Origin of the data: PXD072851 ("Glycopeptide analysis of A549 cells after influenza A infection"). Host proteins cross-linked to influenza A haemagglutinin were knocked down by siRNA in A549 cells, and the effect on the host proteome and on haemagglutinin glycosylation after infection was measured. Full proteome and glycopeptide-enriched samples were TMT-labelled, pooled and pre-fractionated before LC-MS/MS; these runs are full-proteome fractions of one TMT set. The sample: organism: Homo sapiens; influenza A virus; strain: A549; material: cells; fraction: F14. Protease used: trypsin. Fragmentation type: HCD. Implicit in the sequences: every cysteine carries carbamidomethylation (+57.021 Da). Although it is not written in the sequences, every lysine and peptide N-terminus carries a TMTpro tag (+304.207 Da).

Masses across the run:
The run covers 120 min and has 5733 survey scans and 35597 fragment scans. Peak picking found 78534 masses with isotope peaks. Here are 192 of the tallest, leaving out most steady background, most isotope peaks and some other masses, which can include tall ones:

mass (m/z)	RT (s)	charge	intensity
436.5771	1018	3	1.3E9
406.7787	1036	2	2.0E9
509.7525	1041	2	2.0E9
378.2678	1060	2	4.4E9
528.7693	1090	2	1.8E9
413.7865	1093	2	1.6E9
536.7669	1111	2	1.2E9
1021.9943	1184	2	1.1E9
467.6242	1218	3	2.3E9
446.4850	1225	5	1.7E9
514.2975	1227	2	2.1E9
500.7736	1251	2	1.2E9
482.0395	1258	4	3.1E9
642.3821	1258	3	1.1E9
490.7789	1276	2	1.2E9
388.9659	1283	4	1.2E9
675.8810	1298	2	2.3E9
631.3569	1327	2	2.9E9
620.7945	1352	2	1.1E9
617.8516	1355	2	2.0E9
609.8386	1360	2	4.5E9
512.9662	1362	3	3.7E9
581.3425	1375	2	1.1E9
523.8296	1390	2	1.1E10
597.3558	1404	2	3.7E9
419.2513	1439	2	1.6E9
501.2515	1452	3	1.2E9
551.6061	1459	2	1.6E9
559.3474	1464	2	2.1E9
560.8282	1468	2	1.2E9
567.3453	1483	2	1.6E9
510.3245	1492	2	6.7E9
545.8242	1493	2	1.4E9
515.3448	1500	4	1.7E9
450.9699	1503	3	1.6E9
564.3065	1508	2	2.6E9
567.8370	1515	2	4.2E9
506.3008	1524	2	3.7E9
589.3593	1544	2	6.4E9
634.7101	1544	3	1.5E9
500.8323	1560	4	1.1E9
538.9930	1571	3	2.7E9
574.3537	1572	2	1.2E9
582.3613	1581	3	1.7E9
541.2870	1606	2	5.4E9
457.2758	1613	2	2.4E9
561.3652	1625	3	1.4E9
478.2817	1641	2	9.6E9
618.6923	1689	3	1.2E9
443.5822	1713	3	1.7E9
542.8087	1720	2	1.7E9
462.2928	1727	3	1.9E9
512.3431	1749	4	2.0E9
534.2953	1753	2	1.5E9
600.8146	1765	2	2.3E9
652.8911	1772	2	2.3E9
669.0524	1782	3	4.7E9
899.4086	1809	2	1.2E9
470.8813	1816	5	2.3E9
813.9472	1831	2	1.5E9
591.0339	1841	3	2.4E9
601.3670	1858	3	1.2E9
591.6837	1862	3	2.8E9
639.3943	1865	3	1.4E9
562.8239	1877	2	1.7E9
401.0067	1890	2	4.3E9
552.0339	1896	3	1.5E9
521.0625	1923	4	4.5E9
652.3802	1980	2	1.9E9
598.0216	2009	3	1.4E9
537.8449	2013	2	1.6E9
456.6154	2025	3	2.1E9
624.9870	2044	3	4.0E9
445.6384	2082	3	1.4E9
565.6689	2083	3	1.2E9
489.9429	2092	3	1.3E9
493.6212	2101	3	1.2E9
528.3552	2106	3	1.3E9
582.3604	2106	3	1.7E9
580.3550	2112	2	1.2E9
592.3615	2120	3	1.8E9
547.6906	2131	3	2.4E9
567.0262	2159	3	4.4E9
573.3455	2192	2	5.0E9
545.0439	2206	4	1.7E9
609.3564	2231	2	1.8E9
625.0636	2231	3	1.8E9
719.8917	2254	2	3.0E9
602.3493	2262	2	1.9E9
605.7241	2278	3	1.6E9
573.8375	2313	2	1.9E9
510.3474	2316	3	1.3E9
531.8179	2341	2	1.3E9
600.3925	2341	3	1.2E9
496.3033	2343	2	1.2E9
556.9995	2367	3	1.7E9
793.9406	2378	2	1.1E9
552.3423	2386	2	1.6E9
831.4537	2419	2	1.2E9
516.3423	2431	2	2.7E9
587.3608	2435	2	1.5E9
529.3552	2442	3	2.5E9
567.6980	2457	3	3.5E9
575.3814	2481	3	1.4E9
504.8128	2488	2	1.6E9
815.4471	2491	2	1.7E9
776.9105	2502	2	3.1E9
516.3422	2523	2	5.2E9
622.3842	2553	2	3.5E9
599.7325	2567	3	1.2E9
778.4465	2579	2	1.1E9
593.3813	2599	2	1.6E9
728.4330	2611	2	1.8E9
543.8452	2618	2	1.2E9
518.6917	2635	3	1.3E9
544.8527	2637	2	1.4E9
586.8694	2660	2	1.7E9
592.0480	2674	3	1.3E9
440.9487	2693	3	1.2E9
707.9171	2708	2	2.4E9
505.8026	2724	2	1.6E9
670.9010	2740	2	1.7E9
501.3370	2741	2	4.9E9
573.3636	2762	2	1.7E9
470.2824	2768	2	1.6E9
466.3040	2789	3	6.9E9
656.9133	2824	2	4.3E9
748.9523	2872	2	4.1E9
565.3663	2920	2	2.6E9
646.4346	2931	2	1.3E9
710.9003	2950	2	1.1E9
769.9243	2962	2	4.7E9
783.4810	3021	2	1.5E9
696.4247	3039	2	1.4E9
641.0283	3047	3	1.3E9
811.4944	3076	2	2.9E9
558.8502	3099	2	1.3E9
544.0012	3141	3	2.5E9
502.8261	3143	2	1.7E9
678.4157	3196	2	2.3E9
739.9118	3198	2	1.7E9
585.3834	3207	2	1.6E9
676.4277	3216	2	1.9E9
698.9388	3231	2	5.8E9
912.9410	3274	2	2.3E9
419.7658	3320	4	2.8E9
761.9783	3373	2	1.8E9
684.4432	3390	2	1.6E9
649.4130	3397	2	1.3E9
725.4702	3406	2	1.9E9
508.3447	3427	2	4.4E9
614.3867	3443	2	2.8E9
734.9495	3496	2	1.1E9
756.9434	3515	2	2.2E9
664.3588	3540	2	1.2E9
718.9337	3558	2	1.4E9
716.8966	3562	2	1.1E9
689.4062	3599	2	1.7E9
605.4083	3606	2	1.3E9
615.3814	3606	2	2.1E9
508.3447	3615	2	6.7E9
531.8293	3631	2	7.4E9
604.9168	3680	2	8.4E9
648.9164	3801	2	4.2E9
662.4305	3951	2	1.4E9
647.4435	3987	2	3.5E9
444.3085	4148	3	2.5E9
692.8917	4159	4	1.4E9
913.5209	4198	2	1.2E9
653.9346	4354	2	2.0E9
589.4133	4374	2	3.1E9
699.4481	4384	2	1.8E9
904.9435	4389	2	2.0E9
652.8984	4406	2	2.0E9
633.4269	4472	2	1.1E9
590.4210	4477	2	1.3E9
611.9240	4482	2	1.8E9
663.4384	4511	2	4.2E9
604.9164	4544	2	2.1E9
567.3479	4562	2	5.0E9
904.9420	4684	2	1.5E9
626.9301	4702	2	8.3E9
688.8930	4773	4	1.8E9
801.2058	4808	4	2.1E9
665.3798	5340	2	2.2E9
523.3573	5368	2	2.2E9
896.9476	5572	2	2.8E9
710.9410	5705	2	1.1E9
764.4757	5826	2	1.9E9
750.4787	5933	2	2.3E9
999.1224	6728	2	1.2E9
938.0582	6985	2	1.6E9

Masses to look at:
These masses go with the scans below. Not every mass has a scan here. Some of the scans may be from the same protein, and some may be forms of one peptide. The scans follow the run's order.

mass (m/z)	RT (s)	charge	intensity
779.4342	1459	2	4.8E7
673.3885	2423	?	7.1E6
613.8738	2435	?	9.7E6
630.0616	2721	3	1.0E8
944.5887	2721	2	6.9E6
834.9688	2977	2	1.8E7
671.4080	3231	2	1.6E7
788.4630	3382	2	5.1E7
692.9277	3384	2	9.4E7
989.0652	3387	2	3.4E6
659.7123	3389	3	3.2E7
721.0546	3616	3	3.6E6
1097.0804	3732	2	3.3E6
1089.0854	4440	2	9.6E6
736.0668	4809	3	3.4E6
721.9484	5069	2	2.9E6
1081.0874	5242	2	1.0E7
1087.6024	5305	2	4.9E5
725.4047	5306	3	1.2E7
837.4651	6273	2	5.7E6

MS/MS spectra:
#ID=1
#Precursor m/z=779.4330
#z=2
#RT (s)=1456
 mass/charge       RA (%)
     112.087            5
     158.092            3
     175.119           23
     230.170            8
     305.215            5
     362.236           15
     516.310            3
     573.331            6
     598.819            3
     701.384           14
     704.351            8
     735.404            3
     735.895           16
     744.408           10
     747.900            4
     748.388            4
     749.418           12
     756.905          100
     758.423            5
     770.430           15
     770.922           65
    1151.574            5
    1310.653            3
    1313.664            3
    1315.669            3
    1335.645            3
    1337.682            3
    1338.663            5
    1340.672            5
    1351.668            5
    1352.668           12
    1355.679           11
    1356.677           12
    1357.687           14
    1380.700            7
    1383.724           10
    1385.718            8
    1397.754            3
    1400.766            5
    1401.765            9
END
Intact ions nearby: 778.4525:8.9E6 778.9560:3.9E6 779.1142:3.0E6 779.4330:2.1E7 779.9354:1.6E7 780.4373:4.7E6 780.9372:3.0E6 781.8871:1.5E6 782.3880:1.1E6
ID: GPGGPR[Dimethyl]GGLGGGMR (40%)
Ions assigned:
770.922 → prec-NH3^2+
175.119 → y1
770.430 → prec-H2O^2+
362.236 → b1
704.351 → y8
573.331 → b4
112.087 → immonium R-NH3
305.215 → whole tag
598.819 → y13^2+
516.310 → b3
158.092 → y1-NH3

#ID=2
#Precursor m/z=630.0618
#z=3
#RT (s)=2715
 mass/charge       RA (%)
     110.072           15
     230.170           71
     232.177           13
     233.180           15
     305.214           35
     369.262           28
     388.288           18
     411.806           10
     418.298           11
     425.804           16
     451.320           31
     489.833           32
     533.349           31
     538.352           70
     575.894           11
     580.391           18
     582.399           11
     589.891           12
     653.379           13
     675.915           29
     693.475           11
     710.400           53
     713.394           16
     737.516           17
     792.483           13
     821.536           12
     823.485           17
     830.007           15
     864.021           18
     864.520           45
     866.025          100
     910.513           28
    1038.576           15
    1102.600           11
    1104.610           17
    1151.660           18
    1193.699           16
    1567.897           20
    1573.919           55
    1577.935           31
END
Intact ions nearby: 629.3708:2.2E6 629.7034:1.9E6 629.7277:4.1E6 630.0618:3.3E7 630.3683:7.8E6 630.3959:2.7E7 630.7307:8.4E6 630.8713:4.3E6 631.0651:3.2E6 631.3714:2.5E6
ID: KIQSLGDSK (99%)
Ions assigned:
538.352 → y2
710.400 → y4
305.214 → whole tag
489.833 → b3^2+
451.320 → y1
533.349 → b4^2+
675.915 → b7^2+
369.262 → b1^2+
910.513 → y6
1151.660 → y8
737.516 → b1
823.485 → y5
425.804 → b2^2+
1038.576 → y7
653.379 → y3
589.891 → b5^2+

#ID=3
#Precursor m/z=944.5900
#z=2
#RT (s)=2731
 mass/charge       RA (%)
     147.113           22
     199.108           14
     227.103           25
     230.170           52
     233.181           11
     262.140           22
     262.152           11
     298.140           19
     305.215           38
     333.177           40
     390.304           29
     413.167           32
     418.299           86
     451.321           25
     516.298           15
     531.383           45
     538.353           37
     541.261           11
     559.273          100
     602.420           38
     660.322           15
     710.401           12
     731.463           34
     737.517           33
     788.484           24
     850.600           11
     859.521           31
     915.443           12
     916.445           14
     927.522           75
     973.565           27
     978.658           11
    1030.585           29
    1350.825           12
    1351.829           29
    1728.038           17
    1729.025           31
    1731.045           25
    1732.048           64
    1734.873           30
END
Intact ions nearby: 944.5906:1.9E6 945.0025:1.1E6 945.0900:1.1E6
Same neutral mass as scan 2, at another charge and at about the same time. Shared peaks include that scan's b1, y1, y2 and y4.
ID: KIQSLGDSK (90%)
Ions assigned:
305.215 → whole tag
538.353 → y2
737.517 → b1
451.321 → y1
1350.825 → b7
710.401 → y4
978.658 → b3
850.600 → b2

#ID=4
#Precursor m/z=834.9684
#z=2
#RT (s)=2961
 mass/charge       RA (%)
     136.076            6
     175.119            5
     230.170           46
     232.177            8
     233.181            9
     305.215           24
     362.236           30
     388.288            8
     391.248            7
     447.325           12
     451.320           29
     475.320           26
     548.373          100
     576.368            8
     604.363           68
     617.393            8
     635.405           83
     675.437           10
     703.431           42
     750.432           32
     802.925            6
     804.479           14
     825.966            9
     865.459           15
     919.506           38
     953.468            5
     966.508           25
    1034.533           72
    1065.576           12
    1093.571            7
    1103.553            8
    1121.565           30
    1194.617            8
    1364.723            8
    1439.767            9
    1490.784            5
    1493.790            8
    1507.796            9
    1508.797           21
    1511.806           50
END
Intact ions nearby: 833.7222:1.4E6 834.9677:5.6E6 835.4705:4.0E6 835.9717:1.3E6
ID: GLEVTDDSPK (99%)
Ions assigned:
548.373 → y2
635.405 → y3
1034.533 → b7
604.363 → b3
703.431 → b4
919.506 → b6
750.432 → y4
1121.565 → b8
362.236 → b1
451.320 → y1
475.320 → b2
966.508 → y6
305.215 → whole tag
865.459 → y5
804.479 → b5
1065.576 → y7
447.325 → a2
675.437 → a4
825.966 → prec-H2O^2+
576.368 → a3
1103.553 → b8-H2O
1194.617 → y8
617.393 → y3-H2O
1093.571 → a8

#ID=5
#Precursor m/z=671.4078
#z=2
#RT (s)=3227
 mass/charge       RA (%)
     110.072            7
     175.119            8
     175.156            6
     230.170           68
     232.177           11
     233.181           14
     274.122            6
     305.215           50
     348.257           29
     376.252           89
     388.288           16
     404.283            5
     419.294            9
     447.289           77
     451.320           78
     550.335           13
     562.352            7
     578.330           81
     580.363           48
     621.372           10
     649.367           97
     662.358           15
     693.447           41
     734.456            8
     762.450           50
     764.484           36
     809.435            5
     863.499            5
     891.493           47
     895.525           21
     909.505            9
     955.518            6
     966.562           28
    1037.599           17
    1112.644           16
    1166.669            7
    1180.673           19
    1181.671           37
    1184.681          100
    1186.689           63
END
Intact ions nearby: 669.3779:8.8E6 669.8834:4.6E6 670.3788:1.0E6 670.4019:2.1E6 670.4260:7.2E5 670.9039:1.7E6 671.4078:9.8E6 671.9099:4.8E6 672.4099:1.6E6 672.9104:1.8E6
ID: AAMALEK (99%)
Ions assigned:
649.367 → b4
376.252 → b1
578.330 → b3
451.320 → y1
447.289 → b2
305.215 → whole tag
762.450 → b5
580.363 → y2
891.493 → b6
693.447 → y3
764.484 → y4
348.257 → a1
966.562 → y6
895.525 → y5
550.335 → a3
621.372 → a4
419.294 → a2
734.456 → a5
562.352 → y2-H2O
274.122 → int(AMA)
863.499 → a6

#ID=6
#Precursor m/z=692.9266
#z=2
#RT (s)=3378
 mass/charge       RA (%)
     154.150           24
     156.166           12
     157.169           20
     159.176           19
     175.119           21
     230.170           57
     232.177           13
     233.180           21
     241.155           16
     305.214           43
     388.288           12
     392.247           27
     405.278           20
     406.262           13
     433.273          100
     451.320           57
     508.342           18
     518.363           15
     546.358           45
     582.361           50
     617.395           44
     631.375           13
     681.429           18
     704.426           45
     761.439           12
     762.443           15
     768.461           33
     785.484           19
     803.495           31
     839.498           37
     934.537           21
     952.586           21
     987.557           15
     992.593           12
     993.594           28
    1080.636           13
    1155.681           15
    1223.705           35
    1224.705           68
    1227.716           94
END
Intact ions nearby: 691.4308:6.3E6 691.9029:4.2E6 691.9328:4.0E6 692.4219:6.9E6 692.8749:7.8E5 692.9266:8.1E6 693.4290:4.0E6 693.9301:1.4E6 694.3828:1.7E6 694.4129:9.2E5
ID: QIASVMK (99%)
Ions assigned:
433.273 → b1
451.320 → y1
582.361 → y2
704.426 → b4
546.358 → b2
617.395 → b3
305.214 → whole tag
839.498 → y5
768.461 → y4
803.495 → b5
952.586 → y6
934.537 → b6
405.278 → a1
785.484 → b5-H2O
681.429 → y3
518.363 → a2

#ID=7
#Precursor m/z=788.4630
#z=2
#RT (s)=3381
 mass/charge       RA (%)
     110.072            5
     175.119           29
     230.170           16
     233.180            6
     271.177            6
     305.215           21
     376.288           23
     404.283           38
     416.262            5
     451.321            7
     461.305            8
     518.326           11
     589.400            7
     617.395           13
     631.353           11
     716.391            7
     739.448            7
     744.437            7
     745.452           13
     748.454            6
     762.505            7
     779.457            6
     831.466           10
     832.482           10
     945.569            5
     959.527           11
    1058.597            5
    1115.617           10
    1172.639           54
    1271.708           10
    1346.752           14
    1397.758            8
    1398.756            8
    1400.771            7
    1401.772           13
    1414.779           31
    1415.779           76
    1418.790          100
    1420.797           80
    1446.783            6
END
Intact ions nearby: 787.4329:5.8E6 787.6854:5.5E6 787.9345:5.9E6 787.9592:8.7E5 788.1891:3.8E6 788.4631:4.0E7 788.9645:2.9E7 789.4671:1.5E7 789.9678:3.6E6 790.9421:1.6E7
ID: VGGVQSLGGTGALR (99%)
Ions assigned:
1172.639 → y13
404.283 → b1
175.119 → y1
376.288 → a1
305.215 → whole tag
617.395 → b4
745.452 → b5
959.527 → y10
518.326 → b3
631.353 → y7
831.466 → y9
832.482 → b6
1115.617 → y12
461.305 → b2
744.437 → y8
589.400 → a4
271.177 → y2-NH3
779.457 → prec-H2O^2+
416.262 → y4
945.569 → b7
1058.597 → y11

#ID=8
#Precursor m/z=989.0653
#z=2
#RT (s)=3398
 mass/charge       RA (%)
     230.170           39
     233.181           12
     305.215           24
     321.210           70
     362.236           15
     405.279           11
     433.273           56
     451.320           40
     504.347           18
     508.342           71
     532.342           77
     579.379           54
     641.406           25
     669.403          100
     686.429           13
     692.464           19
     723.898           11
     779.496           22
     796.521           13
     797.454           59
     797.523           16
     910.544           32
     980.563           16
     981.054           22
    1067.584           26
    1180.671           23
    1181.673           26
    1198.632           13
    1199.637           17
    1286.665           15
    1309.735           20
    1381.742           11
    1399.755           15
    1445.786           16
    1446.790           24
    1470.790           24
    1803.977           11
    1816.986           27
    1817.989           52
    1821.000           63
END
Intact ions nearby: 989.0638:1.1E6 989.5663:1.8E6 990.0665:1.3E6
ID: GAVHQLCQSLAGK (99%)
Ions assigned:
669.403 → b4
532.342 → b3
508.342 → y2
797.454 → b5
433.273 → b2
579.379 → y3
451.320 → y1
910.544 → b6
1067.584 → y7
1181.673 → y8 isotope
641.406 → a4
305.215 → whole tag
1446.790 → y10 isotope
1180.671 → y8
779.496 → y5
692.464 → y4
504.347 → a3
1199.637 → b8 isotope
1445.786 → y10
362.236 → b1
1198.632 → b8
405.279 → a2

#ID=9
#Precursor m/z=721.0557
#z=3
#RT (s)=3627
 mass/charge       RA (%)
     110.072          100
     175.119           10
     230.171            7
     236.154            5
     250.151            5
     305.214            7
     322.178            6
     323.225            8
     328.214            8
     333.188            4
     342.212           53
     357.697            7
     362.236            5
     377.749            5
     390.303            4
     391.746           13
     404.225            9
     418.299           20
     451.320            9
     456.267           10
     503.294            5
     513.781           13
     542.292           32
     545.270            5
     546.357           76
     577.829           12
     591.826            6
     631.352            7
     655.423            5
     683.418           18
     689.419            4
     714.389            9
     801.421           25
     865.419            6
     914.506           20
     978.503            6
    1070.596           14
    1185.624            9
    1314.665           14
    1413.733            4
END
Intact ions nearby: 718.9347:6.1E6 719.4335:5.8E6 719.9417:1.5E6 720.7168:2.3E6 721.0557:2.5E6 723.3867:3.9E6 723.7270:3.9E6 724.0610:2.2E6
ID: LQHVEDGVLSM[Oxidation]QVASAR isolated at M+1 (99%)
Ions assigned:
110.072 → immonium H
546.357 → b2
342.212 → b3^2+
542.292 → b7^2+
801.421 → y8-CH4SO
914.506 → y9-CH4SO
418.299 → b1
683.418 → b3
1314.665 → y13-CH4SO
1070.596 → y11-CH4SO
391.746 → b4^2+
513.781 → b6^2+
175.119 → y1
456.267 → b5^2+
1185.624 → y12-CH4SO
714.389 → y7-CH4SO
404.225 → y4
631.352 → y6
305.214 → whole tag
591.826 → b8^2+
865.419 → y8
978.503 → y9
503.294 → y5
655.423 → a3
333.188 → y3
390.303 → a1
1413.733 → y14-CH4SO

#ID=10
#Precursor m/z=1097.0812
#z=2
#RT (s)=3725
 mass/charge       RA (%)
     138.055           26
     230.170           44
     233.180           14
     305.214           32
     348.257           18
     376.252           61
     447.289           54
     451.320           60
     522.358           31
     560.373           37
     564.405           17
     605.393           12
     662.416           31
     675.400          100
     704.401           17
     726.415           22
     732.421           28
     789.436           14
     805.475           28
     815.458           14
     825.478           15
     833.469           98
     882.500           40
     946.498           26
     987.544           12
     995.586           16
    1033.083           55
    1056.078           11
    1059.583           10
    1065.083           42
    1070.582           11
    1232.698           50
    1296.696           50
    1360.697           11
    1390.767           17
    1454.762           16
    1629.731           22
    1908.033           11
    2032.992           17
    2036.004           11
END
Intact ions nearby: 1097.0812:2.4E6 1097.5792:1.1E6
ID: AALDGTPGM[Oxidation]IGYGM[Oxidation]AK (99%)
Ions assigned:
675.400 → b4
833.469 → b6
376.252 → b1
451.320 → y1
447.289 → b2
1296.696 → y10-CH4SO
1065.083 → prec-CH4SO^2+
882.500 → y6-CH4SO
560.373 → b3
305.214 → whole tag
662.416 → y4-CH4SO
522.358 → y2
732.421 → b5
805.475 → a6
946.498 → y6
726.415 → y4
348.257 → a1
995.586 → y7-CH4SO
1454.762 → y12-CH4SO
825.478 → y5-CH4SO
815.458 → b6-H2O
605.393 → y3-CH4SO
987.544 → b8
1360.697 → y10
1070.582 → b9-CH4SO
1059.583 → y7

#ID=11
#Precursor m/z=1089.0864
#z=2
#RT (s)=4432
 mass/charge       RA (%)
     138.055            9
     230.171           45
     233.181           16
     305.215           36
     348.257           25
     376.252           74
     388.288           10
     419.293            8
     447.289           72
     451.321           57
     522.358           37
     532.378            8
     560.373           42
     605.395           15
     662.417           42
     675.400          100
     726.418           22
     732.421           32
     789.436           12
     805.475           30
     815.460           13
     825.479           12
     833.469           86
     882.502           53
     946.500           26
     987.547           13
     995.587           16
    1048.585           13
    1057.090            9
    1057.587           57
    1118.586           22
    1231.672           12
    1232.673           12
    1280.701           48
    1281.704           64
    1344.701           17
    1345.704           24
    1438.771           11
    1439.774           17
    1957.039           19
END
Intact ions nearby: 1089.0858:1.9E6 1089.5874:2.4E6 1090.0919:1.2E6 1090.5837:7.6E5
Relative to scan 10, this peptide measures about 15.99 Da lighter. The peaks in common include that scan's b4, b5, b6, b8, y1, y2, y4 and y6. Moved by the same mass: scan 10's y10 to 1344.701.
ID: AALDGTPGMIGYGM[Oxidation]AK (99%)
Ions assigned:
675.400 → b4
833.469 → b6
376.252 → b1
447.289 → b2
1281.704 → y10-CH4SO isotope
451.321 → y1
882.502 → y6-CH4SO
1280.701 → y10-CH4SO
662.417 → y4-CH4SO
560.373 → b3
522.358 → y2
305.215 → whole tag
732.421 → b5
805.475 → a6
946.500 → y6
348.257 → a1
1345.704 → y10 isotope
726.418 → y4
1118.586 → b9
1344.701 → y10
1439.774 → y12-CH4SO isotope
995.587 → y7-CH4SO
605.395 → y3-CH4SO
815.460 → b6-H2O
987.547 → b8
1232.673 → b10 isotope
1231.672 → b10
825.479 → y5-CH4SO
1438.771 → y12-CH4SO
1057.090 → prec-CH4SO^2+
419.293 → a2
532.378 → a3

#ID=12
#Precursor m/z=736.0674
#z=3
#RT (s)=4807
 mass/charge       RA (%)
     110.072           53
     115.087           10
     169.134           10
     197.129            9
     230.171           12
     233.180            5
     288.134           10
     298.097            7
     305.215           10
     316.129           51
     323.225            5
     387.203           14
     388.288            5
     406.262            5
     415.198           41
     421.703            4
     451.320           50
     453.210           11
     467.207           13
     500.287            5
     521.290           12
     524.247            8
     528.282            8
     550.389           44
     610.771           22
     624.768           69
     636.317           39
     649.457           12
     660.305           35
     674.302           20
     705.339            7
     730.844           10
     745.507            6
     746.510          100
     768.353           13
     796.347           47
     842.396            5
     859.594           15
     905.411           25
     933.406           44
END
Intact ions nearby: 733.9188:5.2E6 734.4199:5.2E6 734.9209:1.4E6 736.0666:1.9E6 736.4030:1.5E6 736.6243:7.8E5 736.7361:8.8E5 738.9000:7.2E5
ID: TDDCHPW[Dioxidation]VLPVVK (90%)
Ions assigned:
746.510 → y4
624.768 → b7^2+
110.072 → immonium H
316.129 → int(PW[Dioxidation])
451.320 → y1
796.347 → b4
550.389 → y2
933.406 → b5
415.198 → int(PW[Dioxidation]V)
636.317 → b3
905.411 → a5
674.302 → b8^2+
859.594 → y5
467.207 → b5^2+
768.353 → a4
521.290 → b2
649.457 → y3
730.844 → b9^2+
288.134 → int(PW[Dioxidation]-CO)
305.215 → whole tag
169.134 → int(PV-CO)
197.129 → int(PV)
528.282 → int(PW[Dioxidation]VL)
298.097 → int(CH)
406.262 → b1

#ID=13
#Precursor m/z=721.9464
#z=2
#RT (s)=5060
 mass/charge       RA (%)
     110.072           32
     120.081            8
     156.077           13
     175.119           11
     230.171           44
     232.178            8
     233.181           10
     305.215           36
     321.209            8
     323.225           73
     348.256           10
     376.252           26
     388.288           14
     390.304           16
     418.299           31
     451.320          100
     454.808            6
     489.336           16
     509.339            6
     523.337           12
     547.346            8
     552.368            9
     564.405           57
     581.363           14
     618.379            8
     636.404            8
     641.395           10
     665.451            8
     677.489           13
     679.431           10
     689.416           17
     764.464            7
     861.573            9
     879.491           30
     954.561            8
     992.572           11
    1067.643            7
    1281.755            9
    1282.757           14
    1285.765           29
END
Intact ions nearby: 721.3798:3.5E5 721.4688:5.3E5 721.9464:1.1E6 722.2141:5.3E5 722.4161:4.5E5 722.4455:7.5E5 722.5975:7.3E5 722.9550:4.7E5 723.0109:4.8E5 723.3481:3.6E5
ID: ALFQDIK (99%)
Ions assigned:
451.320 → y1
564.405 → y2
305.215 → whole tag
879.491 → b5
376.252 → b1
489.336 → b2
992.572 → b6
348.256 → a1
679.431 → y3
120.081 → immonium F
954.561 → y5
636.404 → b3
1067.643 → y6
764.464 → b4

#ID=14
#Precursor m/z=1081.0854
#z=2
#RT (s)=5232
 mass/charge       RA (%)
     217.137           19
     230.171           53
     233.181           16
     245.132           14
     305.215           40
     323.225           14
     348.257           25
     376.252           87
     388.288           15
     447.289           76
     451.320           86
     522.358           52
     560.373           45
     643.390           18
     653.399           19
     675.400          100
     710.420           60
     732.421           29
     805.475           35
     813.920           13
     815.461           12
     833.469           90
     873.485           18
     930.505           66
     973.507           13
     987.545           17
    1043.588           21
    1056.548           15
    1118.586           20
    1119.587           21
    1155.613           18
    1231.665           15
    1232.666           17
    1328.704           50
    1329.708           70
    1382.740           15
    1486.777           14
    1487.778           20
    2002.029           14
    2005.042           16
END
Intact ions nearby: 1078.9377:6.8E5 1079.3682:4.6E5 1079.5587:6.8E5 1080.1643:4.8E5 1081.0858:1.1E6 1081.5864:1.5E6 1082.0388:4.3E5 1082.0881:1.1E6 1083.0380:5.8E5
Compared with scan 11, this peptide measures about 16.00 Da lighter. Recurring here: scan 11's b4, b5, b6, b8, b9, b10, y1 and y2. Moved by the same mass: scan 11's y4 to 710.420, y10 to 1328.704.
ID: AALDGTPGMIGYGMAK (99%)
Ions assigned:
675.400 → b4
833.469 → b6
376.252 → b1
451.320 → y1
447.289 → b2
1329.708 → y10 isotope
710.420 → y4
522.358 → y2
1328.704 → y10
560.373 → b3
305.215 → whole tag
805.475 → a6
732.421 → b5
348.257 → a1
1043.588 → y7
1119.587 → b9 isotope
1487.778 → y12 isotope
1118.586 → b9
653.399 → y3
217.137 → int(MI-CO)
873.485 → y5
987.545 → b8
1232.666 → b10 isotope
1231.665 → b10
1486.777 → y12
245.132 → int(MI)
815.461 → b6-H2O

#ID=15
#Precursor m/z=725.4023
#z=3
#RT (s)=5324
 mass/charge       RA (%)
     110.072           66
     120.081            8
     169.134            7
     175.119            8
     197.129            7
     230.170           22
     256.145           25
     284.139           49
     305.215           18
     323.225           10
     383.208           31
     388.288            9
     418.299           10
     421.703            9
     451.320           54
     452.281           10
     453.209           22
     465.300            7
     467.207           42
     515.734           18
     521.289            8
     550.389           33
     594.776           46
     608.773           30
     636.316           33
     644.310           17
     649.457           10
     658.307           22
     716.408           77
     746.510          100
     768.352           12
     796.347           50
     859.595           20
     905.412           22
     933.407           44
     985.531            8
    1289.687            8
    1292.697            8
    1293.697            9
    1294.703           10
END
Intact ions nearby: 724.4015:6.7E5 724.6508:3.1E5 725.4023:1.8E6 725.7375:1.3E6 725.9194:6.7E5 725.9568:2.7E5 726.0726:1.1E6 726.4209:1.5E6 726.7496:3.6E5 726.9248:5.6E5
Compared with scan 12, the neutral mass is about 32.00 Da lighter. The peaks in common include that scan's b4, b5, b5^2+, y1, y2, y3, y4 and y5. Shifted by that mass, divided by the ion's charge: scan 12's b7^2+ to 608.773, b8^2+ to 658.307.
ID: TDDCHPWVLPVVK (99%)
Ions assigned:
746.510 → y4
110.072 → immonium H
451.320 → y1
796.347 → b4
284.139 → int(PW)
933.407 → b5
467.207 → b5^2+
636.316 → b3
550.389 → y2
383.208 → int(PWV)
608.773 → b7^2+
256.145 → int(PW-CO)
905.412 → a5
658.307 → b8^2+
859.595 → y5
515.734 → b6^2+
305.215 → whole tag
768.352 → a4
649.457 → y3
521.289 → b2
169.134 → int(PV-CO)
197.129 → int(PV)

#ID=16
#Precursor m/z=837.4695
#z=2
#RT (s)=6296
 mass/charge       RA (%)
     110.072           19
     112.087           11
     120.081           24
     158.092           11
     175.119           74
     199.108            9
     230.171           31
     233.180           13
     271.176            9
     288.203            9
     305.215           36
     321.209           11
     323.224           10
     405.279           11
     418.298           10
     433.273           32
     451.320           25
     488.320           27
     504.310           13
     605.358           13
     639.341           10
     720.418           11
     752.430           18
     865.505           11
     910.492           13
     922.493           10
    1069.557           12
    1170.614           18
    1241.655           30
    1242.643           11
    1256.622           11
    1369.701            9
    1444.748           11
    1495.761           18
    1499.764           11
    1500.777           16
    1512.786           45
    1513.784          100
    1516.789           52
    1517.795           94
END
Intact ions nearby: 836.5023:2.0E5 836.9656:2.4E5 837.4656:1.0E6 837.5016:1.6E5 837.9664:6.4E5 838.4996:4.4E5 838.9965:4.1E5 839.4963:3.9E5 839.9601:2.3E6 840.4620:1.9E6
ID: QATFGTFESILR (90%)
Ions assigned:
175.119 → y1
305.215 → whole tag
433.273 → b1
1241.655 → y11
488.320 → y4
120.081 → immonium F
752.430 → b4
1170.614 → y10
605.358 → b3
910.492 → b6
504.310 → b2
1069.557 → y9
158.092 → y1-NH3
1256.622 → b9-NH3
112.087 → immonium R-NH3
405.279 → a1
922.493 → y8
271.176 → y2-NH3
1369.701 → b10-NH3
288.203 → y2

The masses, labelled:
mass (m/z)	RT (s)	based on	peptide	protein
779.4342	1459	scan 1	GPGGPR[Dimethyl]GGLGGGMR (only a guess)	G3BP1, if the peptide is right
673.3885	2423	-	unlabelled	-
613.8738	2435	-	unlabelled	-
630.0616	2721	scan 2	KIQSLGDSK	AARS1
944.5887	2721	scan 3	KIQSLGDSK	AARS1
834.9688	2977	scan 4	GLEVTDDSPK	AARS1
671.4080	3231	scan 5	AAMALEK	FTL
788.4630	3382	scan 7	VGGVQSLGGTGALR	GOT1
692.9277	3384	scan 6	QIASVMK	GOT1
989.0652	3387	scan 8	GAVHQLCQSLAGK	QDPR
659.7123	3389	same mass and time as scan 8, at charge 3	GAVHQLCQSLAGK	QDPR
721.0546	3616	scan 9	LQHVEDGVLSM[Oxidation]QVASAR isolated at M+1	CKAP4
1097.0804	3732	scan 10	AALDGTPGM[Oxidation]IGYGM[Oxidation]AK	QDPR
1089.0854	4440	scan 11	AALDGTPGMIGYGM[Oxidation]AK	QDPR
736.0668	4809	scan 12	TDDCHPW[Dioxidation]VLPVVK	GOT1
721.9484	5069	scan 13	ALFQDIK	FTL
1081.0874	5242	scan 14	AALDGTPGMIGYGMAK	QDPR
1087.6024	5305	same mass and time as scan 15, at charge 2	TDDCHPWVLPVVK	GOT1
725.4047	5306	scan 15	TDDCHPWVLPVVK	GOT1
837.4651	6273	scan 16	QATFGTFESILR	CKAP4

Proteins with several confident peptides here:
- Scans 2, 3 and 4: 2 peptides of Alanine--tRNA ligase, cytoplasmic (AARS1, P49588). These scans cover residues 396-404 and 477-486 of its 968 residues.
- Scans 5 and 13: 2 peptides of Ferritin light chain (FTL, P02792). These scans cover residues 77-83 and 99-105 of its 175 residues.
- Scans 6, 7, 12 and 15: 3 peptides of Aspartate aminotransferase, cytoplasmic (GOT1, P17174). These scans cover residues 43-55, 101-114 and 208-214 of its 413 residues.
- Scans 8, 10, 11 and 14: 2 peptides of Dihydropteridine reductase (QDPR, P09417). These scans cover residues 139-167 of its 244 residues.
- Scans 9 and 16: 2 peptides of Cytoskeleton-associated protein 4 (CKAP4, Q07065). These scans cover residues 166-177 and 413-429 of its 602 residues.